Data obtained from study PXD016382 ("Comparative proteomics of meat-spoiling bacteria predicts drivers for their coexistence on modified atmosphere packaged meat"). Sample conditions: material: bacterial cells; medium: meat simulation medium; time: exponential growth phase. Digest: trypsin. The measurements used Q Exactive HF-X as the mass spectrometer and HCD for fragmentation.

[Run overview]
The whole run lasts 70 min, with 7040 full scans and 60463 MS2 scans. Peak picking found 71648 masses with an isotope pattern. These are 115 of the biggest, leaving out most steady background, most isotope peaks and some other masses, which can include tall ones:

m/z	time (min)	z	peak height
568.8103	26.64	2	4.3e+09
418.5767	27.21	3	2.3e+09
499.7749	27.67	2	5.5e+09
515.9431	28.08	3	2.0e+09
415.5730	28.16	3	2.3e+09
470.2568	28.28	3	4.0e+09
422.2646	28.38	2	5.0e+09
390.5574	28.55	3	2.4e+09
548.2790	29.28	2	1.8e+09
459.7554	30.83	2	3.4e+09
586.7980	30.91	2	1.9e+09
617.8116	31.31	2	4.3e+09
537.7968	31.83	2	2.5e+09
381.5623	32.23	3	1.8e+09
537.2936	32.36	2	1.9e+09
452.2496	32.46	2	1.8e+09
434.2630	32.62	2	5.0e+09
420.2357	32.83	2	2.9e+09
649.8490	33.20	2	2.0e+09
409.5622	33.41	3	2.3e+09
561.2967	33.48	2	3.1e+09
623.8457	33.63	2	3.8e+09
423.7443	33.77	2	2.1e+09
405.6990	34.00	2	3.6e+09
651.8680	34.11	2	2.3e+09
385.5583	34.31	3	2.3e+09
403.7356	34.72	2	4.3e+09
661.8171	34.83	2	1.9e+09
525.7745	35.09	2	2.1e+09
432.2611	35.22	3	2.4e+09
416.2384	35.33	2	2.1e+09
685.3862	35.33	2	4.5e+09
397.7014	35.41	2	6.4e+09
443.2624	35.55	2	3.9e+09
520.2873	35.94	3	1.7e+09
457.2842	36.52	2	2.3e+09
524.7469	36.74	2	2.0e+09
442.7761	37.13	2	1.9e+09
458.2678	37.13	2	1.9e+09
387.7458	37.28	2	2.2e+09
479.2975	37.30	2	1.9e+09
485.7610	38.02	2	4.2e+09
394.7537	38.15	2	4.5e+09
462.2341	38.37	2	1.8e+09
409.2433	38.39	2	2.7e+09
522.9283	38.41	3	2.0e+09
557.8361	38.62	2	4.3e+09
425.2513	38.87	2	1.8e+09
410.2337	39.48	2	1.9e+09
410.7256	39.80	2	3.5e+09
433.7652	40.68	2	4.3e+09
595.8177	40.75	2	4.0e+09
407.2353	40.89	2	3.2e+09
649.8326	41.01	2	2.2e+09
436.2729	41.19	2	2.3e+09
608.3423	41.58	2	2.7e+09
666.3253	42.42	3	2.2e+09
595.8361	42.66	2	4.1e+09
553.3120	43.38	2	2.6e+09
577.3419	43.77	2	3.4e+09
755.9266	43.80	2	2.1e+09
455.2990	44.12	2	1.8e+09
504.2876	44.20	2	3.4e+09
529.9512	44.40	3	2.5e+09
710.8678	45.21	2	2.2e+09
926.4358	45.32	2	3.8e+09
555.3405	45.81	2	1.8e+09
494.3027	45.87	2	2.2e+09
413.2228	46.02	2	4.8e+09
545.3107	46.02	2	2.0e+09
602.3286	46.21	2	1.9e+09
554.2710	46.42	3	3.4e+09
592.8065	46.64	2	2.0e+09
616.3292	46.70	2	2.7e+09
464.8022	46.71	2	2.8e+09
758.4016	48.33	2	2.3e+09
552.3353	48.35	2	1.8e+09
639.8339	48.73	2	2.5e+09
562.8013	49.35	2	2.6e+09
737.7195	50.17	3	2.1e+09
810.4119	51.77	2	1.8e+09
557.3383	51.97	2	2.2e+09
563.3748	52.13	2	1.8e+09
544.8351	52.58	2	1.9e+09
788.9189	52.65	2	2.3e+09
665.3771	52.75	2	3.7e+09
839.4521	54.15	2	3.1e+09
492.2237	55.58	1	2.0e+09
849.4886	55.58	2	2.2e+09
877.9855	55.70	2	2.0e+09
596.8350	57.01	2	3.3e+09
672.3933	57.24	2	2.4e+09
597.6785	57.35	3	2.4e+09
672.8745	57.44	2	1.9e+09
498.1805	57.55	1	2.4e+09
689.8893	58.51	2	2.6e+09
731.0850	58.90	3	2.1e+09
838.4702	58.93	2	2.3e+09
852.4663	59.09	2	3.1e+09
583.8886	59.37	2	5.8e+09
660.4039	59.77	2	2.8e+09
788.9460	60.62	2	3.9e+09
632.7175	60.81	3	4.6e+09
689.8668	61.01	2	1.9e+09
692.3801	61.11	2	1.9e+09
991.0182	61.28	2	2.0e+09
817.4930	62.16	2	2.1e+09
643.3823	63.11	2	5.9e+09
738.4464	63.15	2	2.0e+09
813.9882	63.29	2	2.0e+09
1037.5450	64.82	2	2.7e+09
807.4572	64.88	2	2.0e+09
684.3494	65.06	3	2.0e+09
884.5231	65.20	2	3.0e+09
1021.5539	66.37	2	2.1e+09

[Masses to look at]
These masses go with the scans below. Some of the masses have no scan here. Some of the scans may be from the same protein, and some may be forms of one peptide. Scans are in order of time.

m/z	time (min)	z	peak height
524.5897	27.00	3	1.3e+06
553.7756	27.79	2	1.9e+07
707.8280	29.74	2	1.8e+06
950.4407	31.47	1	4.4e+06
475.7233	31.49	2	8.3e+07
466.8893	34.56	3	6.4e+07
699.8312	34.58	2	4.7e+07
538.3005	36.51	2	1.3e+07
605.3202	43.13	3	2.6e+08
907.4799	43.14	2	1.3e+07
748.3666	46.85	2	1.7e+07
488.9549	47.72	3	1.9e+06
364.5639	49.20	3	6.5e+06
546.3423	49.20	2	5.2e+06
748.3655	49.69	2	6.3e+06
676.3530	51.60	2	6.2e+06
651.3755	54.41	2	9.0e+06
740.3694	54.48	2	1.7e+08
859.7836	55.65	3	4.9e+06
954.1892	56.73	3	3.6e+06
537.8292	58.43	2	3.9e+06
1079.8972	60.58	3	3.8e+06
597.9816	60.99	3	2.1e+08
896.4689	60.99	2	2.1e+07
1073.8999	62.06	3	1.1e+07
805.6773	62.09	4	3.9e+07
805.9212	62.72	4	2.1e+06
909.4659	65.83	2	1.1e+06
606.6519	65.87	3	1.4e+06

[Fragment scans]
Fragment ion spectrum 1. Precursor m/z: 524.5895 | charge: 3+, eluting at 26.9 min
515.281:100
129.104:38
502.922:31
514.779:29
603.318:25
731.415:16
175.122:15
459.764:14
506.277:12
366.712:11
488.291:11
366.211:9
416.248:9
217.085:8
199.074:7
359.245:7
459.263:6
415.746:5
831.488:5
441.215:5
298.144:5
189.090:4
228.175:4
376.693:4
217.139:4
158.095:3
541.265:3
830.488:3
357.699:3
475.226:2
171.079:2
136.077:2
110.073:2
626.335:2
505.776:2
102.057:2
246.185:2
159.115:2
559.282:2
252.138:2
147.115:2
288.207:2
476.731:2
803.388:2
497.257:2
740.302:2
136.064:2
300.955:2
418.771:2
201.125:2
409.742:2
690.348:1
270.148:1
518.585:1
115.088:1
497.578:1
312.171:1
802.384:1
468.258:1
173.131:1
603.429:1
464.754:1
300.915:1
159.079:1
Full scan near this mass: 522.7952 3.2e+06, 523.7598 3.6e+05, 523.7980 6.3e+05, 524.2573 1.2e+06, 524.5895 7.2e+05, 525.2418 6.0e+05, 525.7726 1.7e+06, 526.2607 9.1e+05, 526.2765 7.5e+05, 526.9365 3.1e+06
Proposed peptide: RGLM(+15.99)TDEERYER isolated at M+1
How sure: 0.45
From: DNA-directed RNA polymerase subunit beta' (rpoC, P77839), if the peptide is right
Marked peaks: y1+ (175.122); y6++ (441.215); y5++ (376.693); y1-NH3+ (158.095); immonium Y (136.077); immonium E (102.057); y4++ (312.171)

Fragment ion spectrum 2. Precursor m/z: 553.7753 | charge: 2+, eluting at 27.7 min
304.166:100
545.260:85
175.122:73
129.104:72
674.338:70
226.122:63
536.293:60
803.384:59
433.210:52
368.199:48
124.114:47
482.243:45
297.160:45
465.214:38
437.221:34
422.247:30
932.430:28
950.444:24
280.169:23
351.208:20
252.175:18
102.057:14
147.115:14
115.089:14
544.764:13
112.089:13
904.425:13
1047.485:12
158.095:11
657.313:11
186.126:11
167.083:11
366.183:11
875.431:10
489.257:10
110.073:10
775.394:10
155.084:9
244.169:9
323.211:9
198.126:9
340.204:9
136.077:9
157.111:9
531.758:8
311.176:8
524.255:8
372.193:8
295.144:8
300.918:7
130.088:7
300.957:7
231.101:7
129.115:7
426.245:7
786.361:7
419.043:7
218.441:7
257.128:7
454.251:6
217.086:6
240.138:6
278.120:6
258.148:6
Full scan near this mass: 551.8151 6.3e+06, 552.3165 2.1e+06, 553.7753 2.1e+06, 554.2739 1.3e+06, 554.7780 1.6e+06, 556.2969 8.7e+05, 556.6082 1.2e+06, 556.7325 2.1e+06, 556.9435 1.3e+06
Proposed peptide: RGLMTDEER
How sure: 0.90
From: DNA-directed RNA polymerase subunit beta' (rpoC, P77839)
Marked peaks: y2+ (304.166); p-NH3++ (545.260); y1+ (175.122); b6+ (674.338); b7+ (803.384); y3+ (433.210); b8+ (932.430); y8+ (950.444); immonium E (102.057); p-H2O++ (544.764); immonium R-NH3 (112.089); y1-NH3+ (158.095); b6-NH3+ (657.313); a7+ (775.394); y1-H2O+ (157.111); a1+ (129.115); b7-NH3+ (786.361)

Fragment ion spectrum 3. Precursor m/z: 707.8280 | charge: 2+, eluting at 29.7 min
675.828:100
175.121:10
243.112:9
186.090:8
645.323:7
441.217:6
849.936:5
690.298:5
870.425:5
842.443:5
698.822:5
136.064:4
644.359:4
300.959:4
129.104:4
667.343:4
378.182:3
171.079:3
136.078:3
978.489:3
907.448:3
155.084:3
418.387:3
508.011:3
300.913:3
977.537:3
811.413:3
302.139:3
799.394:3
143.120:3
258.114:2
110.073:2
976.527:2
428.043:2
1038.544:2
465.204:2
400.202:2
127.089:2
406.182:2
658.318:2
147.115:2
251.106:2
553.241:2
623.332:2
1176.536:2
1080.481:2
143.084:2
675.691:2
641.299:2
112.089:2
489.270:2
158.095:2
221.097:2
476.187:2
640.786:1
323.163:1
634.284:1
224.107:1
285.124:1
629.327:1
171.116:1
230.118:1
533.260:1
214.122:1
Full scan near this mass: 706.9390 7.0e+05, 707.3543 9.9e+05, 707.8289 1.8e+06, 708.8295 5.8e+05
Proposed peptide: GLM(+15.99)TDEERYER
How sure: 0.90
From: DNA-directed RNA polymerase subunit beta' (rpoC, P77839)
Marked peaks: y1+ (175.121); y6++ (441.217); p-H2O++ (698.822); immonium Y (136.078); a2+ (143.120); y4+ (623.332); y1-NH3+ (158.095); b2+ (171.116)

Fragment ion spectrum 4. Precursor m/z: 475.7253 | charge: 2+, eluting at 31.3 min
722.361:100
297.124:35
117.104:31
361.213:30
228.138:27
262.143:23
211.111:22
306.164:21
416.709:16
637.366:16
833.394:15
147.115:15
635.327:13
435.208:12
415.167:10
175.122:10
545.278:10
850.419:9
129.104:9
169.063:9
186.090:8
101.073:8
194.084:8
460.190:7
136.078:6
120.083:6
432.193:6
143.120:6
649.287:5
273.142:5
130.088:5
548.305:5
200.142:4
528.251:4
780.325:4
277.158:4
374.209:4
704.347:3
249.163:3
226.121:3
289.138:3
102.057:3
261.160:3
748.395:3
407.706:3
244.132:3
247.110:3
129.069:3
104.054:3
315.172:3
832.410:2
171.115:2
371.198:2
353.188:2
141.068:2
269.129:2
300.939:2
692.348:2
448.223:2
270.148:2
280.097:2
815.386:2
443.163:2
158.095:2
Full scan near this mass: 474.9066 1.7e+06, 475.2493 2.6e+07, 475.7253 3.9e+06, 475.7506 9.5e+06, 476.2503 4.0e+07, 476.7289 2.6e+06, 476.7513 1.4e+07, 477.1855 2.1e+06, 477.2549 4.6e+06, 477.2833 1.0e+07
Proposed peptide: GLMTDEER
How sure: 0.90
From: DNA-directed RNA polymerase subunit beta' (rpoC, P77839)
Marked peaks: y1+ (175.122); a2+ (143.120); y5+ (649.287); y6+ (780.325); immonium M (104.054); b2+ (171.115); y1-NH3+ (158.095)

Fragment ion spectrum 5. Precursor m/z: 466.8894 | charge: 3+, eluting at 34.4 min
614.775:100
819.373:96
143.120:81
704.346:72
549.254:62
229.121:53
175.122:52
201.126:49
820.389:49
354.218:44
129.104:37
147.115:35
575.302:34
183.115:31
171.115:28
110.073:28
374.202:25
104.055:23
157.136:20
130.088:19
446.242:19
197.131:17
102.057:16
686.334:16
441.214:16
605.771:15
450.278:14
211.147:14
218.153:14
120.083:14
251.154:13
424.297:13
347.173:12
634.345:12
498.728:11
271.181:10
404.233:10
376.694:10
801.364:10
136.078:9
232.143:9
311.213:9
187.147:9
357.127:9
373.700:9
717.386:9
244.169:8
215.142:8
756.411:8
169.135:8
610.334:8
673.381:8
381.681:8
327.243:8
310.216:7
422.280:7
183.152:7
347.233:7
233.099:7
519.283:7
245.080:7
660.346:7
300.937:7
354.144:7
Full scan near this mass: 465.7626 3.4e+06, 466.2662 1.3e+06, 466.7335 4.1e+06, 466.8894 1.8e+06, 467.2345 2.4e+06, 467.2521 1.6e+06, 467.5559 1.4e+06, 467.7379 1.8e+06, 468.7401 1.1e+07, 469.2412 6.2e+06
Compared with scan 3, this peptide measures about 16.00 Da lighter. The peaks in common include that scan's b2+, y1+ and y6++.
Proposed peptide: GLMTDEERYER
How sure: 0.99
From: DNA-directed RNA polymerase subunit beta' (rpoC, P77839)
Marked peaks: y9++ (614.775); a2+ (143.120); y8++ (549.254); y1+ (175.122); b2+ (171.115); immonium M (104.055); immonium E (102.057); y6++ (441.214); y9-H2O++ (605.771); y7++ (498.728); y5++ (376.694); immonium Y (136.078)
Likely interfering peptide: LDEGNWAK/2 at m/z 466.73, with y1+ (147.115); y2+ (218.153); b2+ (229.121); y3+ (404.233); y5+ (575.302); y6+ (704.346); y7+ (819.373)

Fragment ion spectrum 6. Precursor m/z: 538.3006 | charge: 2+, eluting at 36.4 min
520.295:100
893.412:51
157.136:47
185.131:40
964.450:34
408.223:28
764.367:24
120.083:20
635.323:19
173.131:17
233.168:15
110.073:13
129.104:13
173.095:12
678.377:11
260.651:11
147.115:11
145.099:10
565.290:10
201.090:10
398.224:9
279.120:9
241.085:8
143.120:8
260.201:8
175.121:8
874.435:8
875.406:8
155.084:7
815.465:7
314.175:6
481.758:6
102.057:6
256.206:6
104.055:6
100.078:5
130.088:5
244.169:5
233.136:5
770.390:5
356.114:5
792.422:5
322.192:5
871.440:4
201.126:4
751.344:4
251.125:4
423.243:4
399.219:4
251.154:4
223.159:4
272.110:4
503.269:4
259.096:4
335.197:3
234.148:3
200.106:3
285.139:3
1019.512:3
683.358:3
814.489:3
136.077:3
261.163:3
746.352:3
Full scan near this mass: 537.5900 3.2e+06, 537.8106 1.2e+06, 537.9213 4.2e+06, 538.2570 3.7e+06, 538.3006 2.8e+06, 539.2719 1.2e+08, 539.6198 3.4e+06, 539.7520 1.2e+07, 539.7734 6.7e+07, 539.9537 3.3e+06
Proposed peptide: LFHITETSK
How sure: 0.99
From: DNA-directed RNA polymerase subunit beta' (rpoC, P77839)
Marked peaks: y7++ (408.223); immonium F (120.083); a2+ (233.168); immonium H (110.073); y1-H2O+ (129.104); y6+ (678.377); y1+ (147.115); y5+ (565.290); b3+ (398.224); y8++ (481.758); immonium E (102.057); y1-NH3+ (130.088); y7-H2O++ (399.219); y3+ (335.197); y2+ (234.148); b2+ (261.163)
Likely interfering peptide: LAEEDPTFR/2 at m/z 539.27, with y1+ (175.121); b2+ (185.131); b3+ (314.175); y2+ (322.192); y3+ (423.243); y4+ (520.295); y5+ (635.323); y6+ (764.367); y7+ (893.412); y8+ (964.450)

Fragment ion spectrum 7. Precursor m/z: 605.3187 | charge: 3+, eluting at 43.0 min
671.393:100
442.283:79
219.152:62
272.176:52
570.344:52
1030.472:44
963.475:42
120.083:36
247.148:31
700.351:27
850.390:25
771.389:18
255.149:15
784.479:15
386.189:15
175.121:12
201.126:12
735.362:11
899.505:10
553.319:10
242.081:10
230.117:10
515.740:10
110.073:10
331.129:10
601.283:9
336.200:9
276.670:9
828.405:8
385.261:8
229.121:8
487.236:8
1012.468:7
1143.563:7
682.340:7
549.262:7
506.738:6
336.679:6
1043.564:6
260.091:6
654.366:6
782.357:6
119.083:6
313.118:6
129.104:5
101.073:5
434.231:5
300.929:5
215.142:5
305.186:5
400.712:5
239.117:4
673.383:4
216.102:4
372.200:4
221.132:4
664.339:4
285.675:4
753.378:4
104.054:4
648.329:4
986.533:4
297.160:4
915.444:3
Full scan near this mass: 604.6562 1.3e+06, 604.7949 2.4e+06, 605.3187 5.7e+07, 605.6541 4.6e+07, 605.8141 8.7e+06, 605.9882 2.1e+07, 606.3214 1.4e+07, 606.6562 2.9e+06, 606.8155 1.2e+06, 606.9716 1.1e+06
Proposed peptide: TFHTGGVAGSDITQGLPR
How sure: 0.99
From: DNA-directed RNA polymerase subunit beta' (rpoC, P77839)
Marked peaks: y6+ (671.393); y4+ (442.283); y2+ (272.176); y5+ (570.344); b11+ (1030.472); immonium F (120.083); b7+ (700.351); b8+ (771.389); y2-NH3+ (255.149); y7+ (784.479); b3+ (386.189); y1+ (175.121); int(DI-CO) (201.126); y8+ (899.505); y5-NH3+ (553.319); int(GSD-H2O) (242.081); int(TQ) (230.117); b11++ (515.740); immonium H (110.073); int(AGSD) (331.129); b6+ (601.283); y6++ (336.200); b9+ (828.405); y3+ (385.261); int(DI) (229.121); b4+ (487.236); b11-H2O+ (1012.468); b12+ (1143.563); b7-H2O+ (682.340); b11-H2O++ (506.738); y10+ (1043.564); int(GSD) (260.091); y6-NH3+ (654.366); immonium Q (101.073); int(IT) (215.142); int(HT) (239.117); int(TGG) (216.102); a2+ (221.132); y5++ (285.675); b8-H2O+ (753.378); y9+ (986.533); b10+ (915.444)
Likely interfering peptide: FVIDSVDETGK/2 at m/z 605.31, with b2+ (247.148); y3+ (305.186); y4+ (434.231); y5+ (549.262); y6+ (648.329); y7+ (735.362); y8+ (850.390); y9+ (963.475)

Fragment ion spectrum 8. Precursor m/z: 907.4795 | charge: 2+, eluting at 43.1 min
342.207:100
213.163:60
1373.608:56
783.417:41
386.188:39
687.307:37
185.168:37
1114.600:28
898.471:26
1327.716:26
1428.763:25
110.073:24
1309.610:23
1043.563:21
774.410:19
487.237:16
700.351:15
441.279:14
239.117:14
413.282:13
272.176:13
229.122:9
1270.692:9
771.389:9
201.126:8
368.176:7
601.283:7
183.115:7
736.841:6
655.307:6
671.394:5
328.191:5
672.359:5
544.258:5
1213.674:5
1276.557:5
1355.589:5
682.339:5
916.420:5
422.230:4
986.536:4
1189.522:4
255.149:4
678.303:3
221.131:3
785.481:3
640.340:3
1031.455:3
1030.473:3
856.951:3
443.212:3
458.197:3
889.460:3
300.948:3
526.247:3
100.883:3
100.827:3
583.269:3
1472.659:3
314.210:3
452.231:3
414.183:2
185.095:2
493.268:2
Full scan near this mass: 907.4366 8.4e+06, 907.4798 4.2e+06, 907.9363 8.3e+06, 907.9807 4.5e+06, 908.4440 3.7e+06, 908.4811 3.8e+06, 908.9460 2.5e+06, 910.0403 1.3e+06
The same neutral mass as scan 7, at another charge and at about the same time. Recurring here: that scan's b6+, b7+, b8+, b11+, y2+, y6+, y9+ and y10+.
Proposed peptide: TFHTGGVAGSDITQGLPR
How sure: 0.99
From: DNA-directed RNA polymerase subunit beta' (rpoC, P77839)
Marked peaks: y16++ (783.417); b3+ (386.188); y11+ (1114.600); p-H2O++ (898.471); y14+ (1327.716); y15+ (1428.763); immonium H (110.073); y10+ (1043.563); y16-H2O++ (774.410); b4+ (487.237); b7+ (700.351); int(HT) (239.117); y2+ (272.176); int(DI) (229.122); y13+ (1270.692); b8+ (771.389); int(DI-CO) (201.126); b3-H2O+ (368.176); b6+ (601.283); y6+ (671.394); a7+ (672.359); b5+ (544.258); y12+ (1213.674); b7-H2O+ (682.339); y9+ (986.536); y2-NH3+ (255.149); a2+ (221.131); b11+ (1030.473); y17++ (856.951); int(FHTG) (443.212); b5-H2O+ (526.247); b6-H2O+ (583.269)

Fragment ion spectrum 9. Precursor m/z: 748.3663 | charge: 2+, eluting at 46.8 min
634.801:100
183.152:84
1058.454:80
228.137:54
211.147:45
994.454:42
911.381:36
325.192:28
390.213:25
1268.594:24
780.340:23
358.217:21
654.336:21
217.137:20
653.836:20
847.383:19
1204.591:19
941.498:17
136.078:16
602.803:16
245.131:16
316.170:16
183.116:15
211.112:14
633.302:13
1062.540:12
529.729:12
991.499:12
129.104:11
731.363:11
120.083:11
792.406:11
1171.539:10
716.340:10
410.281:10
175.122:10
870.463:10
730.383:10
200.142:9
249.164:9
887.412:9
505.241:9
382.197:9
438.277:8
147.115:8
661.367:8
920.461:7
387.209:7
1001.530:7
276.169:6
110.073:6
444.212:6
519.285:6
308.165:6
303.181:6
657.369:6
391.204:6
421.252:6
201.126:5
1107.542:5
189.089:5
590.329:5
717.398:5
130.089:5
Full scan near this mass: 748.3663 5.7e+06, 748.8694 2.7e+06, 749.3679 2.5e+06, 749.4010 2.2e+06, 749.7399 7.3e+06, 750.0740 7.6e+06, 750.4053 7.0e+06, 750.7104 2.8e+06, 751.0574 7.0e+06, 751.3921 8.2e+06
Proposed peptide: LNPIFMM(+15.99)QDSGAR
How sure: 0.98
From: DNA-directed RNA polymerase subunit beta' (rpoC, P77839)
Marked peaks: y11++ (634.801); int(PI-CO) (183.152); y9+ (1058.454); b2+ (228.137); int(PI) (211.147); y9-CH4SO+ (994.454); y8+ (911.381); b3+ (325.192); y4+ (390.213); y11+ (1268.594); y7+ (780.340); int(PIF) (358.217); y8-CH4SO+ (847.383); y11-CH4SO+ (1204.591); y11-CH4SO++ (602.803); b2-NH3+ (211.112); y6+ (633.302); y9++ (529.729); immonium F (120.083); y10+ (1171.539); y7-CH4SO+ (716.340); a4+ (410.281); y1+ (175.122); a2+ (200.142); y5+ (505.241); b4+ (438.277); b3-NH3+ (308.165); y3+ (303.181); b4-NH3+ (421.252); y10-CH4SO+ (1107.542)

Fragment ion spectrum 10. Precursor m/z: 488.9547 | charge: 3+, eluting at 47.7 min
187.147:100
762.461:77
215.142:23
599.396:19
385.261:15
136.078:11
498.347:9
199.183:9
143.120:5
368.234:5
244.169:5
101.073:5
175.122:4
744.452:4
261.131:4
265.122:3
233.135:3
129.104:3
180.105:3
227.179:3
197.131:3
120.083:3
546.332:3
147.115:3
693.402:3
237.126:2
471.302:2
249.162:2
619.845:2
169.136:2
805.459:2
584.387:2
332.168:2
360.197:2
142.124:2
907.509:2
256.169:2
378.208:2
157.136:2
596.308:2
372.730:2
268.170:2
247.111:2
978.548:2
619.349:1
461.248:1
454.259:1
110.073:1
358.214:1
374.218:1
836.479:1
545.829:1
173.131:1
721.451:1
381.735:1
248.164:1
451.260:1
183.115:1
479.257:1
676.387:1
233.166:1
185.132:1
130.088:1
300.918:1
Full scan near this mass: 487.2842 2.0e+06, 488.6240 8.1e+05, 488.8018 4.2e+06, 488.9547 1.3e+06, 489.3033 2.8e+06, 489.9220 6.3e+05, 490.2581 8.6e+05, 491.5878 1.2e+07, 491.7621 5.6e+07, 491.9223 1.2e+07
Proposed peptide: ILM(+15.99)LAAN(+0.98)HILNPK
How sure: 0.90
From: DNA-directed RNA polymerase subunit beta' (rpoC, P77839)
Marked peaks: a2+ (199.183); y2+ (244.169); y1-H2O+ (129.104); b2+ (227.179); y10++ (546.332); y1+ (147.115); y4+ (471.302); y11++ (619.845); y5+ (584.387); y8+ (907.509); y9+ (978.548); y8++ (454.259); immonium H (110.073); y3+ (358.214); b3+ (374.218); y7+ (836.479); y6+ (721.451); y12+++ (451.260); y12++ (676.387); y1-NH3+ (130.088)

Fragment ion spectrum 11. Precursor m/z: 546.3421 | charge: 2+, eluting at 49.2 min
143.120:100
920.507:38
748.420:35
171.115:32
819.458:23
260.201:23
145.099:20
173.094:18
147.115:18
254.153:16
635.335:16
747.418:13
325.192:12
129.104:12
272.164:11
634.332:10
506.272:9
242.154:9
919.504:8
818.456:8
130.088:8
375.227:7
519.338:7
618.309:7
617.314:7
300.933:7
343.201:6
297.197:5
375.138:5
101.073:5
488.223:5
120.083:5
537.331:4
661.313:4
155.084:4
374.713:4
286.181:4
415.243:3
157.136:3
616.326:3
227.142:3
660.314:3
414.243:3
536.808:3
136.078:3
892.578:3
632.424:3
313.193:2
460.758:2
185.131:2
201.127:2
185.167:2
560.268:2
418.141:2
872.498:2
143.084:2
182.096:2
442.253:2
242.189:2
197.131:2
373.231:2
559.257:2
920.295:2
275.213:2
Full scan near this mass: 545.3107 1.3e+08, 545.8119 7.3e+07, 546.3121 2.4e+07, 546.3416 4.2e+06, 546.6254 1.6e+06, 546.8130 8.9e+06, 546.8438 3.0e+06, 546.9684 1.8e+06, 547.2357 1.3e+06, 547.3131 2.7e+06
Proposed peptide: QAFLLPFKK
How sure: 0.90
From: DNA-directed RNA polymerase subunit beta' (rpoC, P77839)
Marked peaks: y1+ (147.115); y1-H2O+ (129.104); y1-NH3+ (130.088); y4+ (519.338); a1+ (101.073); immonium F (120.083); p-H2O++ (537.331); y7+ (892.578); y5+ (632.424); b2-H2O+ (182.096); b4-H2O+ (442.253); y2+ (275.213)

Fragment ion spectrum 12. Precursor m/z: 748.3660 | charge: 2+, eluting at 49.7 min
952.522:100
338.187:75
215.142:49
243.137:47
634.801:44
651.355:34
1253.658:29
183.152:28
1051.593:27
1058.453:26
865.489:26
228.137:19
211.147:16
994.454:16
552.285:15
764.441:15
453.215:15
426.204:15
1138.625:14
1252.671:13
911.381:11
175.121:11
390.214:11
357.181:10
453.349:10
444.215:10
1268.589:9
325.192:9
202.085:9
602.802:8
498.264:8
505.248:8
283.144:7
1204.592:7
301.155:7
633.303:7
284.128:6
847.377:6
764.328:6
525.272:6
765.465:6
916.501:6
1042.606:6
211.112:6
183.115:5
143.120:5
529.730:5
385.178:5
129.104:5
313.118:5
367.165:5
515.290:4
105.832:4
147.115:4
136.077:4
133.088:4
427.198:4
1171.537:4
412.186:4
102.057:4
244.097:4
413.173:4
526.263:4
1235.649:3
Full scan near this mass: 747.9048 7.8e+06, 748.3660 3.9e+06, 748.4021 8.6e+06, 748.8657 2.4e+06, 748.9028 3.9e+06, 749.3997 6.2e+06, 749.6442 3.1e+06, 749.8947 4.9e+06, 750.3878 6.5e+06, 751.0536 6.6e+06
Same precursor as scan 9, but 3 min later. A modification may sit on another residue here, which would move the fragments between the two sites. Shared peaks include that scan's y4+, y6+, y8+, y9+, y9++, y10+, y11+ and y11++.
Proposed peptide: LNPIFM(+15.99)MQDSGAR
How sure: 0.75
Could also be: LNPIFMM(+15.99)QDSGAR (confidence 0.25)
Localization is not certain.
From: DNA-directed RNA polymerase subunit beta' (rpoC, P77839)
Marked peaks (first sequence): y11++ (634.801); y9+ (1058.453); b2+ (228.137); y9-CH4SO+ (994.454); y8+ (911.381); y1+ (175.121); y4+ (390.214); y11+ (1268.589); b3+ (325.192); y11-CH4SO++ (602.802); y11-CH4SO+ (1204.592); y6+ (633.303); y8-CH4SO+ (847.377); b2-NH3+ (211.112); y9++ (529.730); y10+ (1171.537)
Likely interfering peptide: LENSVSTIVVDYR/2 at m/z 747.91, with b2+ (243.137); y2+ (338.187); b3+ (357.181); b4+ (444.215); y3+ (453.215); y4+ (552.285); y5+ (651.355); y6+ (764.441); y7+ (865.489); y8+ (952.522); y9+ (1051.593); y10+ (1138.625); y11+ (1252.671)

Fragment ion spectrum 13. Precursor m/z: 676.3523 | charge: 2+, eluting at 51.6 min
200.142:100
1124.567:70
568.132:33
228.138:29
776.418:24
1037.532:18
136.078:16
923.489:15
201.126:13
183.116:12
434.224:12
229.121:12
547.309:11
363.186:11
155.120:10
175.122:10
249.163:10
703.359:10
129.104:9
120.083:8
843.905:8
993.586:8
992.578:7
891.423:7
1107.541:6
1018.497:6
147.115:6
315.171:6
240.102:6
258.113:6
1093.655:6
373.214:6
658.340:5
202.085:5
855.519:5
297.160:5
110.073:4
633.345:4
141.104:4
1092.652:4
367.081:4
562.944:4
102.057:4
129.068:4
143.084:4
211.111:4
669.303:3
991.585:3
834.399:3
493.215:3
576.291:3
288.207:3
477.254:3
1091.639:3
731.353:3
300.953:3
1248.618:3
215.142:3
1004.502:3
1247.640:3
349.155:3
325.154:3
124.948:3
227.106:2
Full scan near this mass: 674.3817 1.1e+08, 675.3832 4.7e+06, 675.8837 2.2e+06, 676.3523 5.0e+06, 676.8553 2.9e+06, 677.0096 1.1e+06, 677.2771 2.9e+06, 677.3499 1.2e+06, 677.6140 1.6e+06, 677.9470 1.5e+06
Proposed peptide: NISNFTQLAGMR
How sure: 0.99
From: DNA-directed RNA polymerase subunit beta' (rpoC, P77839)
Marked peaks: a2+ (200.142); y10+ (1124.567); b2+ (228.138); y7+ (776.418); y9+ (1037.532); y8+ (923.489); int(IS) (201.126); int(IS-H2O) (183.116); y4+ (434.224); y5+ (547.309); y3+ (363.186); y1+ (175.122); immonium F (120.083); y10-NH3+ (1107.541); b3+ (315.171); y6-NH3+ (658.340); int(SN) (202.085); b3-H2O+ (297.160); int(AG) (129.068); b2-NH3+ (211.111); b5+ (576.291); int(SNF) (349.155)

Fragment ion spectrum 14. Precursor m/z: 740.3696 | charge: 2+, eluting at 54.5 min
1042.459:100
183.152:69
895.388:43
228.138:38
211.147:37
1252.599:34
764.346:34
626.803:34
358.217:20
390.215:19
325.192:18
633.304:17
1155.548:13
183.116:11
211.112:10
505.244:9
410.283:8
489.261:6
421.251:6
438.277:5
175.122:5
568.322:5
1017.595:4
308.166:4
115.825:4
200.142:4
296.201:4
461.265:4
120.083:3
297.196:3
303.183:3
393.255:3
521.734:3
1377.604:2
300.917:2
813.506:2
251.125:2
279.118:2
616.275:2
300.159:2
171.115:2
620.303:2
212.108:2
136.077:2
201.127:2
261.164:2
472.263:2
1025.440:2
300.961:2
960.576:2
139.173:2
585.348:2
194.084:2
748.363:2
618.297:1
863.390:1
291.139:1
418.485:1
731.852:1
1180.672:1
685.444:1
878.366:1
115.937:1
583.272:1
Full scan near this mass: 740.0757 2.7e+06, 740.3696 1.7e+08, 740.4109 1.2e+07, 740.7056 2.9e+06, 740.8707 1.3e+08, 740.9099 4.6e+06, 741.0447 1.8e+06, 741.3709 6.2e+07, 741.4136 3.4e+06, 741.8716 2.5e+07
Against scan 9, the neutral mass is about 15.99 Da lighter. Recurring here: scan 9's b2+, b3+, b4+, y1+, y3+, y4+, y5+ and y6+. Moved by the same mass, divided by the ion's charge: that scan's y7+ to 764.346, y8+ to 895.388, y9+ to 1042.459, y9++ to 521.734, y10+ to 1155.548.
Proposed peptide: LNPIFMMQDSGAR
How sure: 0.99
From: DNA-directed RNA polymerase subunit beta' (rpoC, P77839)
Marked peaks: y9+ (1042.459); int(PI-CO) (183.152); y8+ (895.388); b2+ (228.138); int(PI) (211.147); y11+ (1252.599); y7+ (764.346); y11++ (626.803); int(PIF) (358.217); y4+ (390.215); b3+ (325.192); y6+ (633.304); y10+ (1155.548); b2-NH3+ (211.112); y5+ (505.244); a4+ (410.283); int(PIFM) (489.261); b4-NH3+ (421.251); b4+ (438.277); y1+ (175.122); b5-NH3+ (568.322); b3-NH3+ (308.166); a2+ (200.142); immonium F (120.083); a3+ (297.196); y3+ (303.183); y9++ (521.734); int(FM-CO) (251.125); int(FM) (279.118); y6-NH3+ (616.275); int(PIFMM) (620.303); int(NP) (212.108); int(IF) (261.164); int(NPIF) (472.263); y9-NH3+ (1025.440); b5+ (585.348); int(PIFMMQ) (748.363); p-NH3++ (731.852); y8-NH3+ (878.366)
Likely interfering peptide: LGEYGFQNALIVR/2 at m/z 740.41, with b2+ (171.115); b3+ (300.159); y6+ (685.444); y7+ (813.506); y8+ (960.576); y9+ (1017.595); y10+ (1180.672)

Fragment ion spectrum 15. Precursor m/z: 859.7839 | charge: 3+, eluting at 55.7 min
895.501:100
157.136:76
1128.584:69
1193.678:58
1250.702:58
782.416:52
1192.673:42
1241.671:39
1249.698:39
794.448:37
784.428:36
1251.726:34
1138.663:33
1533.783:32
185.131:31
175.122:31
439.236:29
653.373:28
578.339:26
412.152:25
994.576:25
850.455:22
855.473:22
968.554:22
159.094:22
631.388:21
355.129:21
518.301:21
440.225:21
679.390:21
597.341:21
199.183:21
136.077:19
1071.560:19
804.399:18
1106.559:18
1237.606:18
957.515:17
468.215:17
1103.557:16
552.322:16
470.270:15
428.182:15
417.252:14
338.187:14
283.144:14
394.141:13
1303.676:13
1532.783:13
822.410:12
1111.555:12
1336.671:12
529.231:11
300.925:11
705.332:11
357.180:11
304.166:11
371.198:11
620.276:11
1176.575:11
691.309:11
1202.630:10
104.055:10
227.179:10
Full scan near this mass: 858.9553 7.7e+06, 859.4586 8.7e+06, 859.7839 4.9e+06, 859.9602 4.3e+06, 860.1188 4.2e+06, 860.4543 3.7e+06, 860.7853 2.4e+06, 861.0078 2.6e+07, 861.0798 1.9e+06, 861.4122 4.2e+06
Proposed peptide: D(-18.01)GKPVVTPSQDMVLGNYYLTLER
How sure: 0.75
Could also be: DGKPVVT(-18.01)PSQDMVLGNYYLTLER (confidence 0.05)
Localization is not certain.
From: DNA-directed RNA polymerase subunit beta' (rpoC, P77839), if the peptide is right
Marked peaks (first sequence): y9+ (1128.584); y10+ (1241.671); y6+ (794.448); y1+ (175.122); b6+ (578.339); y5+ (631.388); y4+ (518.301); int(YYL) (440.225); b7+ (679.390); immonium Y (136.077); y8+ (1071.560); b11+ (1106.559); b12+ (1237.606); y7+ (957.515); int(PSQD) (428.182); y3+ (417.252); b3+ (283.144); y9-NH3+ (1111.555); b13+ (1336.671); y2+ (304.166); immonium M (104.055)

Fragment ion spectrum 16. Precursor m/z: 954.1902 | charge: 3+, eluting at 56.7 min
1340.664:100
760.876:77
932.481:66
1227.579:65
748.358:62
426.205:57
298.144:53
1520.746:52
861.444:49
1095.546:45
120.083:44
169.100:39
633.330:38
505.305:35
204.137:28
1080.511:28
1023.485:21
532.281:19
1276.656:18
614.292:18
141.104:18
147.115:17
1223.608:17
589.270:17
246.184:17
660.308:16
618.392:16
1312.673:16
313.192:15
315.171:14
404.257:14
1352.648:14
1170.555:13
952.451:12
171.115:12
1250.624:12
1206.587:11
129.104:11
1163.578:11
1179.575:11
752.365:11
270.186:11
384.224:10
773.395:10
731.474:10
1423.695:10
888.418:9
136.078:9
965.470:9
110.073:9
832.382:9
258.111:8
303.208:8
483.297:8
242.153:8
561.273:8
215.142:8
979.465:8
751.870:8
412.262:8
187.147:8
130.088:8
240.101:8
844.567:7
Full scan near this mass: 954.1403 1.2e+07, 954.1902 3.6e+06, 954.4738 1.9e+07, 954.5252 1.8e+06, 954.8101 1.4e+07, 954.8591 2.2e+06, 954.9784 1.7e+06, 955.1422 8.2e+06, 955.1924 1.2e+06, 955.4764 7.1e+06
Proposed peptide: VAVAAASLGNETFTAEQNNQLLITTVGK
How sure: 0.90
From: DNA-directed RNA polymerase subunit beta' (rpoC, P77839)
Marked peaks: immonium F (120.083); y5+ (505.305); y2+ (204.137); y1+ (147.115); y6+ (618.392); y4+ (404.257); b2+ (171.115); y1-H2O+ (129.104); b3+ (270.186); y7+ (731.474); y3+ (303.208); b6+ (483.297); b5+ (412.262); y1-NH3+ (130.088); y8+ (844.567)
Likely interfering peptide: TLEEGQAVTFEVEDGQR/2 at m/z 954.46, with b2+ (215.142); y8+ (979.465); y9+ (1080.511); y10+ (1179.575); y11+ (1250.624)

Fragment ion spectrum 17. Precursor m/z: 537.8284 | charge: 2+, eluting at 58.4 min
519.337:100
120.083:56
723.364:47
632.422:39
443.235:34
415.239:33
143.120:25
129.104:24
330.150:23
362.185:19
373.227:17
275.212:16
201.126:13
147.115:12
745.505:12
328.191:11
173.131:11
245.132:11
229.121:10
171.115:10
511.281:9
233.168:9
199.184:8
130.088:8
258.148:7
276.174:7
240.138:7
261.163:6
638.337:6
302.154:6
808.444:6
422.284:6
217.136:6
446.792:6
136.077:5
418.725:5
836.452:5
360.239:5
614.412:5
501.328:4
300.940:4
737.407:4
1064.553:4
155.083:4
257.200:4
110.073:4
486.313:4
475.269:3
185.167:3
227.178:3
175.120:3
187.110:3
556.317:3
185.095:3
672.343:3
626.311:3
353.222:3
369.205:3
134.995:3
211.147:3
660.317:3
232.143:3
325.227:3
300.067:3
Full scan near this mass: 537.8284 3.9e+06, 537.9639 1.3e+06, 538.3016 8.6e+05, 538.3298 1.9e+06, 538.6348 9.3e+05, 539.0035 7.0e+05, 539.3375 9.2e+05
Relative to scan 11, the neutral mass is about 17.03 Da lighter. Shared peaks include scan 11's y1+, y2+, y4+ and y5+.
Proposed peptide: (-17.03)-QAFLLPFKK
How sure: 0.99
From: DNA-directed RNA polymerase subunit beta' (rpoC, P77839)
Marked peaks: y4+ (519.337); immonium F (120.083); y5+ (632.422); b4+ (443.235); a4+ (415.239); y1-H2O+ (129.104); b3+ (330.150); int(PFK) (373.227); y2+ (275.212); y1+ (147.115); y6+ (745.505); int(PF) (245.132); int(FL-CO) (233.168); int(LL-CO) (199.184); y1-NH3+ (130.088); int(FK) (276.174); int(FL) (261.163); a3+ (302.154); y3+ (422.284); int(PF-CO) (217.136); y7++ (446.792); y4-H2O+ (501.328); a2+ (155.083); y2-H2O+ (257.200); int(LPFK) (486.313); int(LL) (227.178); b5+ (556.317); int(LP) (211.147)

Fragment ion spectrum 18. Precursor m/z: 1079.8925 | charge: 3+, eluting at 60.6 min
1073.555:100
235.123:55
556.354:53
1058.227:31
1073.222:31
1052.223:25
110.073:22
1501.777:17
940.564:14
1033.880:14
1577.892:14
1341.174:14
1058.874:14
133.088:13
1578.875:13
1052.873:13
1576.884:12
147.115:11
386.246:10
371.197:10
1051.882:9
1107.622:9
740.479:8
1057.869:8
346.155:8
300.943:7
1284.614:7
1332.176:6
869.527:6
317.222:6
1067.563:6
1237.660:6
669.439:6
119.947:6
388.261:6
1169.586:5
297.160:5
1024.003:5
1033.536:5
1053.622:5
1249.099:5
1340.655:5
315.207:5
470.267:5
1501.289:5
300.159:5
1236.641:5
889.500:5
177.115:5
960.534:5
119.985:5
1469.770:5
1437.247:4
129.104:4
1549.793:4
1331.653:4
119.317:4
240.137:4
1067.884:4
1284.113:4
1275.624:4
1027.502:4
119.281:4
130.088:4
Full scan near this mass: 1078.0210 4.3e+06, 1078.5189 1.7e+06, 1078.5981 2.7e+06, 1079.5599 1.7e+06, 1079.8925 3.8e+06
Proposed peptide: HPETN(+0.98)EVM(+15.99)IRPDELFTQEIAEAIPAAGIK isolated at M+1
How sure: 0.60
Could also be: HPETNEVM(+15.99)IRPDELFTQ(+0.98)EIAEAIPAAGIK isolated at M+1 (confidence 0.25)
From: DNA-directed RNA polymerase subunit beta' (rpoC, P77839)
Marked peaks (first sequence): p-H2O+++ (1073.555); b2+ (235.123); y6+ (556.354); p-CH4SO+++ (1058.227); immonium H (110.073); y27++ (1501.777); y10+ (940.564); y1+ (147.115); int(QEI) (371.197); y8+ (740.479); b3-H2O+ (346.155); b22++ (1284.614); y9+ (869.527); y3+ (317.222); y7+ (669.439); y4+ (388.261); int(PAAG) (297.160); b21++ (1249.099); y27-CH4SO++ (1469.770); y26++ (1437.247); y1-H2O+ (129.104); int(PAA) (240.137); b22-H2O++ (1275.624); y1-NH3+ (130.088)

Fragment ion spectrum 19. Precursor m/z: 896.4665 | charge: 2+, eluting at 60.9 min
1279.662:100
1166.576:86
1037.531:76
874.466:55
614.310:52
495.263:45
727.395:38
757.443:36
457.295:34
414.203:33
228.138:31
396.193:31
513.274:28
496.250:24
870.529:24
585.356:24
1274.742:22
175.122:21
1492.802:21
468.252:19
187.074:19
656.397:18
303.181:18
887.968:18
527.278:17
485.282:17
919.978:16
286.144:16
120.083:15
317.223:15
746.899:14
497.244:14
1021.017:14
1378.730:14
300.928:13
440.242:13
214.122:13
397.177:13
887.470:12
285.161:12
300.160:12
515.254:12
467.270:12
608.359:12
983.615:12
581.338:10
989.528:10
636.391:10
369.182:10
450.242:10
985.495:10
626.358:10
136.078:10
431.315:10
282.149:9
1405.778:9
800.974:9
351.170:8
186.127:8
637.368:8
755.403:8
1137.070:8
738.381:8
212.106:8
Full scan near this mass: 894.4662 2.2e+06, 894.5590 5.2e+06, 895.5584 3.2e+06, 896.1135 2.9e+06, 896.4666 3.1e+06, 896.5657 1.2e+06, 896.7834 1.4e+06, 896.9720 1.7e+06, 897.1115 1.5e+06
Proposed peptide: EGLNVLEYFISSHGAR
How sure: 0.99
From: DNA-directed RNA polymerase subunit beta' (rpoC, P77839)
Marked peaks: y11+ (1279.662); y10+ (1166.576); y9+ (1037.531); y8+ (874.466); y6+ (614.310); b5-H2O+ (495.263); y7+ (727.395); b4+ (414.203); int(LN) (228.138); b4-H2O+ (396.193); b5+ (513.274); b5-NH3+ (496.250); y1+ (175.122); b2+ (187.074); y3+ (303.181); p-H2O++ iso1 (887.968); y5+ (527.278); a5+ (485.282); immonium F (120.083); y13++ (746.899); y12+ (1378.730); y4+ (440.242); int(NV) (214.122); b4-NH3+ (397.177); p-H2O++ (887.470); int(GLN) (285.161); b3+ (300.160); b6+ (626.358); immonium Y (136.078); b3-H2O+ (282.149); int(NV-CO) (186.127); b7+ (755.403); b7-NH3+ (738.381)

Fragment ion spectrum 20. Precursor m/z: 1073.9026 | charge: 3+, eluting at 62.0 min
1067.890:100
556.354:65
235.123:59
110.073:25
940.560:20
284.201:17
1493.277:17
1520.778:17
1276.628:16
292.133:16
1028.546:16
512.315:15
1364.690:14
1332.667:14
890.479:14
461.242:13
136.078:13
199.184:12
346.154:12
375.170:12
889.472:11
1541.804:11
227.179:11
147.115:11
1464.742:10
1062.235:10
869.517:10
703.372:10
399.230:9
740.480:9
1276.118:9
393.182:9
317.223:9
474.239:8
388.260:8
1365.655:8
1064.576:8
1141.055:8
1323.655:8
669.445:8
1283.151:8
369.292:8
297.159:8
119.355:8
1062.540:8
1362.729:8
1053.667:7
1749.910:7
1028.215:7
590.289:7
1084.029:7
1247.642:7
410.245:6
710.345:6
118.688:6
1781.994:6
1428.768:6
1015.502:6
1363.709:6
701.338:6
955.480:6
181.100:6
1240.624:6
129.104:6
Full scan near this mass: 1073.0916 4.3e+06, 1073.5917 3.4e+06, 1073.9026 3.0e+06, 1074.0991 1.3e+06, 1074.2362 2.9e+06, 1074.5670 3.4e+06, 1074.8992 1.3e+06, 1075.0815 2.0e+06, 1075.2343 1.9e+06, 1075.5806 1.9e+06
Proposed peptide: HPETNEVMIRPDELFTQEIAEAIPAAGIK
How sure: 0.90
From: DNA-directed RNA polymerase subunit beta' (rpoC, P77839)
Marked peaks: p-H2O+++ (1067.890); y6+ (556.354); b2+ (235.123); immonium H (110.073); y10+ (940.560); y27++ (1493.277); b22++ iso1 (1276.628); y28+++ iso1 (1028.546); b23++ (1332.667); b3-H2O+ (346.154); y28++ (1541.804); y1+ (147.115); y9+ (869.517); y8+ (740.480); b22++ (1276.118); y3+ (317.223); y4+ (388.260); b23-H2O++ (1323.655); y7+ (669.445); int(PAAG) (297.159); y11+ (1053.667); y28+++ (1028.215); b18++ (1084.029); int(PAAGI) (410.245); b12++ (710.345); y26++ (1428.768); b12-H2O++ (701.338); b16++ (955.480); b21++ (1240.624); y1-H2O+ (129.104)

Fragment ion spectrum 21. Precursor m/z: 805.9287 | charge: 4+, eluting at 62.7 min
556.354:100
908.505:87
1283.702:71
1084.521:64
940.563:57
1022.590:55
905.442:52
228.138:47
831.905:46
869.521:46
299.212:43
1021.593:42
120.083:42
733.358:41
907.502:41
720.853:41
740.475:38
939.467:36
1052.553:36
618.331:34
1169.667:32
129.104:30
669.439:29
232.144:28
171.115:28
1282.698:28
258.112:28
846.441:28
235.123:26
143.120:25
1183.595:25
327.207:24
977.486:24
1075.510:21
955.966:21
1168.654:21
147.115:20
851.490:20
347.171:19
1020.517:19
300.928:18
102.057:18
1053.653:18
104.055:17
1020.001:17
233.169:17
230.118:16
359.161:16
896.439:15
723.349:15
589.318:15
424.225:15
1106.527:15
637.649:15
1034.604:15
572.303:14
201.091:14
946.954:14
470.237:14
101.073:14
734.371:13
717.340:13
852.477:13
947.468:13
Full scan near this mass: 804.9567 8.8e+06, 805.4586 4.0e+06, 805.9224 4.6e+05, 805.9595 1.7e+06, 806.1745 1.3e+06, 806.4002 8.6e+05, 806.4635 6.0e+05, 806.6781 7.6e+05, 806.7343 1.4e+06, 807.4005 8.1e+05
Against scan 20, the neutral mass is about 1.00 Da heavier. The peaks in common include scan 20's b2+, y1+, y6+, y7+, y8+, y9+, y10+ and y11+. Moved by the same mass, divided by the ion's charge: scan 20's b16++ to 955.966, b18++ to 1084.521.
Proposed peptide: HPETN(+0.98)EVMIRPDELFTQEIAEAIPAAGIK
How sure: 0.70
From: DNA-directed RNA polymerase subunit beta' (rpoC, P77839), if the peptide is right
Marked peaks: y6+ (556.354); b18++ (1084.521); y10+ (940.563); b15++ (905.442); b14++ (831.905); y9+ (869.521); y3-H2O+ (299.212); immonium F (120.083); y8+ (740.475); y1-H2O+ (129.104); y7+ (669.439); b2+ (235.123); b18-H2O++ (1075.510); b16++ (955.966); y1+ (147.115); immonium E (102.057); y11+ (1053.653); immonium M (104.055); b17++ (1020.001); int(TQE) (359.161); b15-H2O++ (896.439); b18+++ (723.349); b16+++ (637.649); b16-H2O++ (946.954); immonium Q (101.073)

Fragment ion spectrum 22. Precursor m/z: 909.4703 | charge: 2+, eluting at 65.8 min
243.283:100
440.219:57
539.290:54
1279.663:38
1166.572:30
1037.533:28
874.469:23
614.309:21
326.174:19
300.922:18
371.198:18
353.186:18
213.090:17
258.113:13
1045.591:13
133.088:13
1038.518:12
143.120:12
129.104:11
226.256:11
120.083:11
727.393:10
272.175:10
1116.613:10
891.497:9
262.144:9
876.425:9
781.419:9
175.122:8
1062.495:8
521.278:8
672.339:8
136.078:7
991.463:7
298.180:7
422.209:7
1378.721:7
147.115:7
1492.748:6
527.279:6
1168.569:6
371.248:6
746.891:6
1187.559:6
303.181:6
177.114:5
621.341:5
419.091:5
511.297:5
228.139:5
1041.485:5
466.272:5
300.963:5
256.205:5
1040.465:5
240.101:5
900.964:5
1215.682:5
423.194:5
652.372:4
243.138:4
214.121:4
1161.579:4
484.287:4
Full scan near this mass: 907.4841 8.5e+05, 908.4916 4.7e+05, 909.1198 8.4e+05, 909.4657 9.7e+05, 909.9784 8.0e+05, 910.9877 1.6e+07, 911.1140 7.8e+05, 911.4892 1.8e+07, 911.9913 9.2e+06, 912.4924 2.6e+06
Against scan 19, this peptide measures about 26.01 Da heavier. The peaks in common include that scan's y6+, y7+, y8+, y9+, y10+, y11+, y12+ and y13++. Moved by the same mass: scan 19's b3+ to 326.174, b4+ to 440.219, b5+ to 539.290, b6+ to 652.372, b7+ to 781.419.
Proposed peptide: (+26.02)-EGLNVLEYFISSHGAR
How sure: 0.90
From: DNA-directed RNA polymerase subunit beta' (rpoC, P77839)
Marked peaks: b4+ (440.219); b5+ (539.290); y11+ (1279.663); y10+ (1166.572); y9+ (1037.533); y8+ (874.469); y6+ (614.309); b3+ (326.174); b2+ (213.090); immonium F (120.083); y7+ (727.393); b7+ (781.419); y1+ (175.122); b5-H2O+ (521.278); immonium Y (136.078); a3+ (298.180); b4-H2O+ (422.209); y12+ (1378.721); y5+ (527.279); y13++ (746.891); y3+ (303.181); a5+ (511.297); int(LN) (228.139); p-NH3++ (900.964); b4-NH3+ (423.194); b6+ (652.372); int(LE) (243.138); int(NV) (214.121)

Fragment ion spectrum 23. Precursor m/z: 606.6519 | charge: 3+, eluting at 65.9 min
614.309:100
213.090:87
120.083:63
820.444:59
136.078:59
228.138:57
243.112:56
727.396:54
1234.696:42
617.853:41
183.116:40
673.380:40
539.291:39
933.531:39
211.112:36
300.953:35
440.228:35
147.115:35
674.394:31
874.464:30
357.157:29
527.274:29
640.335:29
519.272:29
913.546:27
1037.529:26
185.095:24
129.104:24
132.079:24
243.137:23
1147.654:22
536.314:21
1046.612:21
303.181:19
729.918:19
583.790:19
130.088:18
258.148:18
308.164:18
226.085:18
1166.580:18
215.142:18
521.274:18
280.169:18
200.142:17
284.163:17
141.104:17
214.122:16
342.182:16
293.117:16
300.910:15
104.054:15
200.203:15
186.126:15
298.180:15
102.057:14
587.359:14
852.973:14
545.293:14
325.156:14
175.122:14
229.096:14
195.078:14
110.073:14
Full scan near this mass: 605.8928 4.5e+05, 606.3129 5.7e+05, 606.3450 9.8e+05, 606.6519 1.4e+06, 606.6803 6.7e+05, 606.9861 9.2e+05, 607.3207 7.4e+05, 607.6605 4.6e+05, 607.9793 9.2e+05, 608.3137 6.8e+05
Same neutral mass as scan 22, at another charge and at about the same time. The peaks in common include that scan's y1+, y3+, y5+, y6+, y7+, y8+, y9+ and y10+.
Proposed peptide: (+26.02)-EGLNVLEYFISSHGAR
How sure: 0.85
From: DNA-directed RNA polymerase subunit beta' (rpoC, P77839)
Marked peaks: y6+ (614.309); b2+ (213.090); immonium F (120.083); immonium Y (136.078); int(LN) (228.138); y7+ (727.396); b5+ (539.291); y8+ (874.464); y5+ (527.274); y11++ (640.335); y9++ (519.272); y9+ (1037.529); a2+ (185.095); int(LE) (243.137); y3+ (303.181); y10++ (583.790); b3-H2O+ (308.164); y10+ (1166.580); int(LE-CO) (215.142); b5-H2O+ (521.274); int(LN-CO) (200.142); int(NV) (214.122); int(EY) (293.117); int(NV-CO) (186.126); a3+ (298.180); immonium E (102.057); y1+ (175.122); b2-H2O+ (195.078); immonium H (110.073)

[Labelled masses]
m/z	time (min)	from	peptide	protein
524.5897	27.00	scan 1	RGLM(+15.99)TDEERYER isolated at M+1 (only a guess)	rpoC, if the peptide is right
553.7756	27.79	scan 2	RGLMTDEER	rpoC
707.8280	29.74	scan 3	GLM(+15.99)TDEERYER	rpoC
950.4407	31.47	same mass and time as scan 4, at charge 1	GLMTDEER	rpoC
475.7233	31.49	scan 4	GLMTDEER	rpoC
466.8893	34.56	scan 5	GLMTDEERYER	rpoC
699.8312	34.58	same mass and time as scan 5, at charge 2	GLMTDEERYER	rpoC
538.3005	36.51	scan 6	LFHITETSK	rpoC
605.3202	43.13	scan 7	TFHTGGVAGSDITQGLPR	rpoC
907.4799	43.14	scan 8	TFHTGGVAGSDITQGLPR	rpoC
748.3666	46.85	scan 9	LNPIFMM(+15.99)QDSGAR	rpoC
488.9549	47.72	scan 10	ILM(+15.99)LAAN(+0.98)HILNPK	rpoC
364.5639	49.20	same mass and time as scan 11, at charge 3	QAFLLPFKK	rpoC
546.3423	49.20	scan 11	QAFLLPFKK	rpoC
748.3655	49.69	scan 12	LNPIFM(+15.99)MQDSGAR (site uncertain)	rpoC
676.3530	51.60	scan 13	NISNFTQLAGMR	rpoC
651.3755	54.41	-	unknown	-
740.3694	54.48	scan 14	LNPIFMMQDSGAR	rpoC
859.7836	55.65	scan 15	D(-18.01)GKPVVTPSQDMVLGNYYLTLER (uncertain)	rpoC, if the peptide is right
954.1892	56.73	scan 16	VAVAAASLGNETFTAEQNNQLLITTVGK	rpoC
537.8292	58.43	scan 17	(-17.03)-QAFLLPFKK	rpoC
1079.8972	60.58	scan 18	HPETN(+0.98)EVM(+15.99)IRPDELFTQEIAEAIPAAGIK isolated at M+1 (uncertain)	rpoC
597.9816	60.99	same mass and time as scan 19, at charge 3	EGLNVLEYFISSHGAR	rpoC
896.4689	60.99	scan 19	EGLNVLEYFISSHGAR	rpoC
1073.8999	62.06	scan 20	HPETNEVMIRPDELFTQEIAEAIPAAGIK	rpoC
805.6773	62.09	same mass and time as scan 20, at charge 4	HPETNEVMIRPDELFTQEIAEAIPAAGIK	rpoC
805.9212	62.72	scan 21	HPETN(+0.98)EVMIRPDELFTQEIAEAIPAAGIK (uncertain)	rpoC, if the peptide is right
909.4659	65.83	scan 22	(+26.02)-EGLNVLEYFISSHGAR	rpoC
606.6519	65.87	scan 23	(+26.02)-EGLNVLEYFISSHGAR	rpoC

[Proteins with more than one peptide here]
- Scans 2, 3, 4, 5, 6, 7, 8, 9, 10, 11, 12, 13, 14, 16, 17, 18, 19, 20, 22 and 23: 12 peptides of DNA-directed RNA polymerase subunit beta' (rpoC, P77839). These scans cover residues 471-483, 537-564, 609-617, 630-638, 689-700, 723-735, 737-748, 769-784, 854-882 and 938-955 of its 1053 residues. Scans 1, 15 and 21 may belong here too.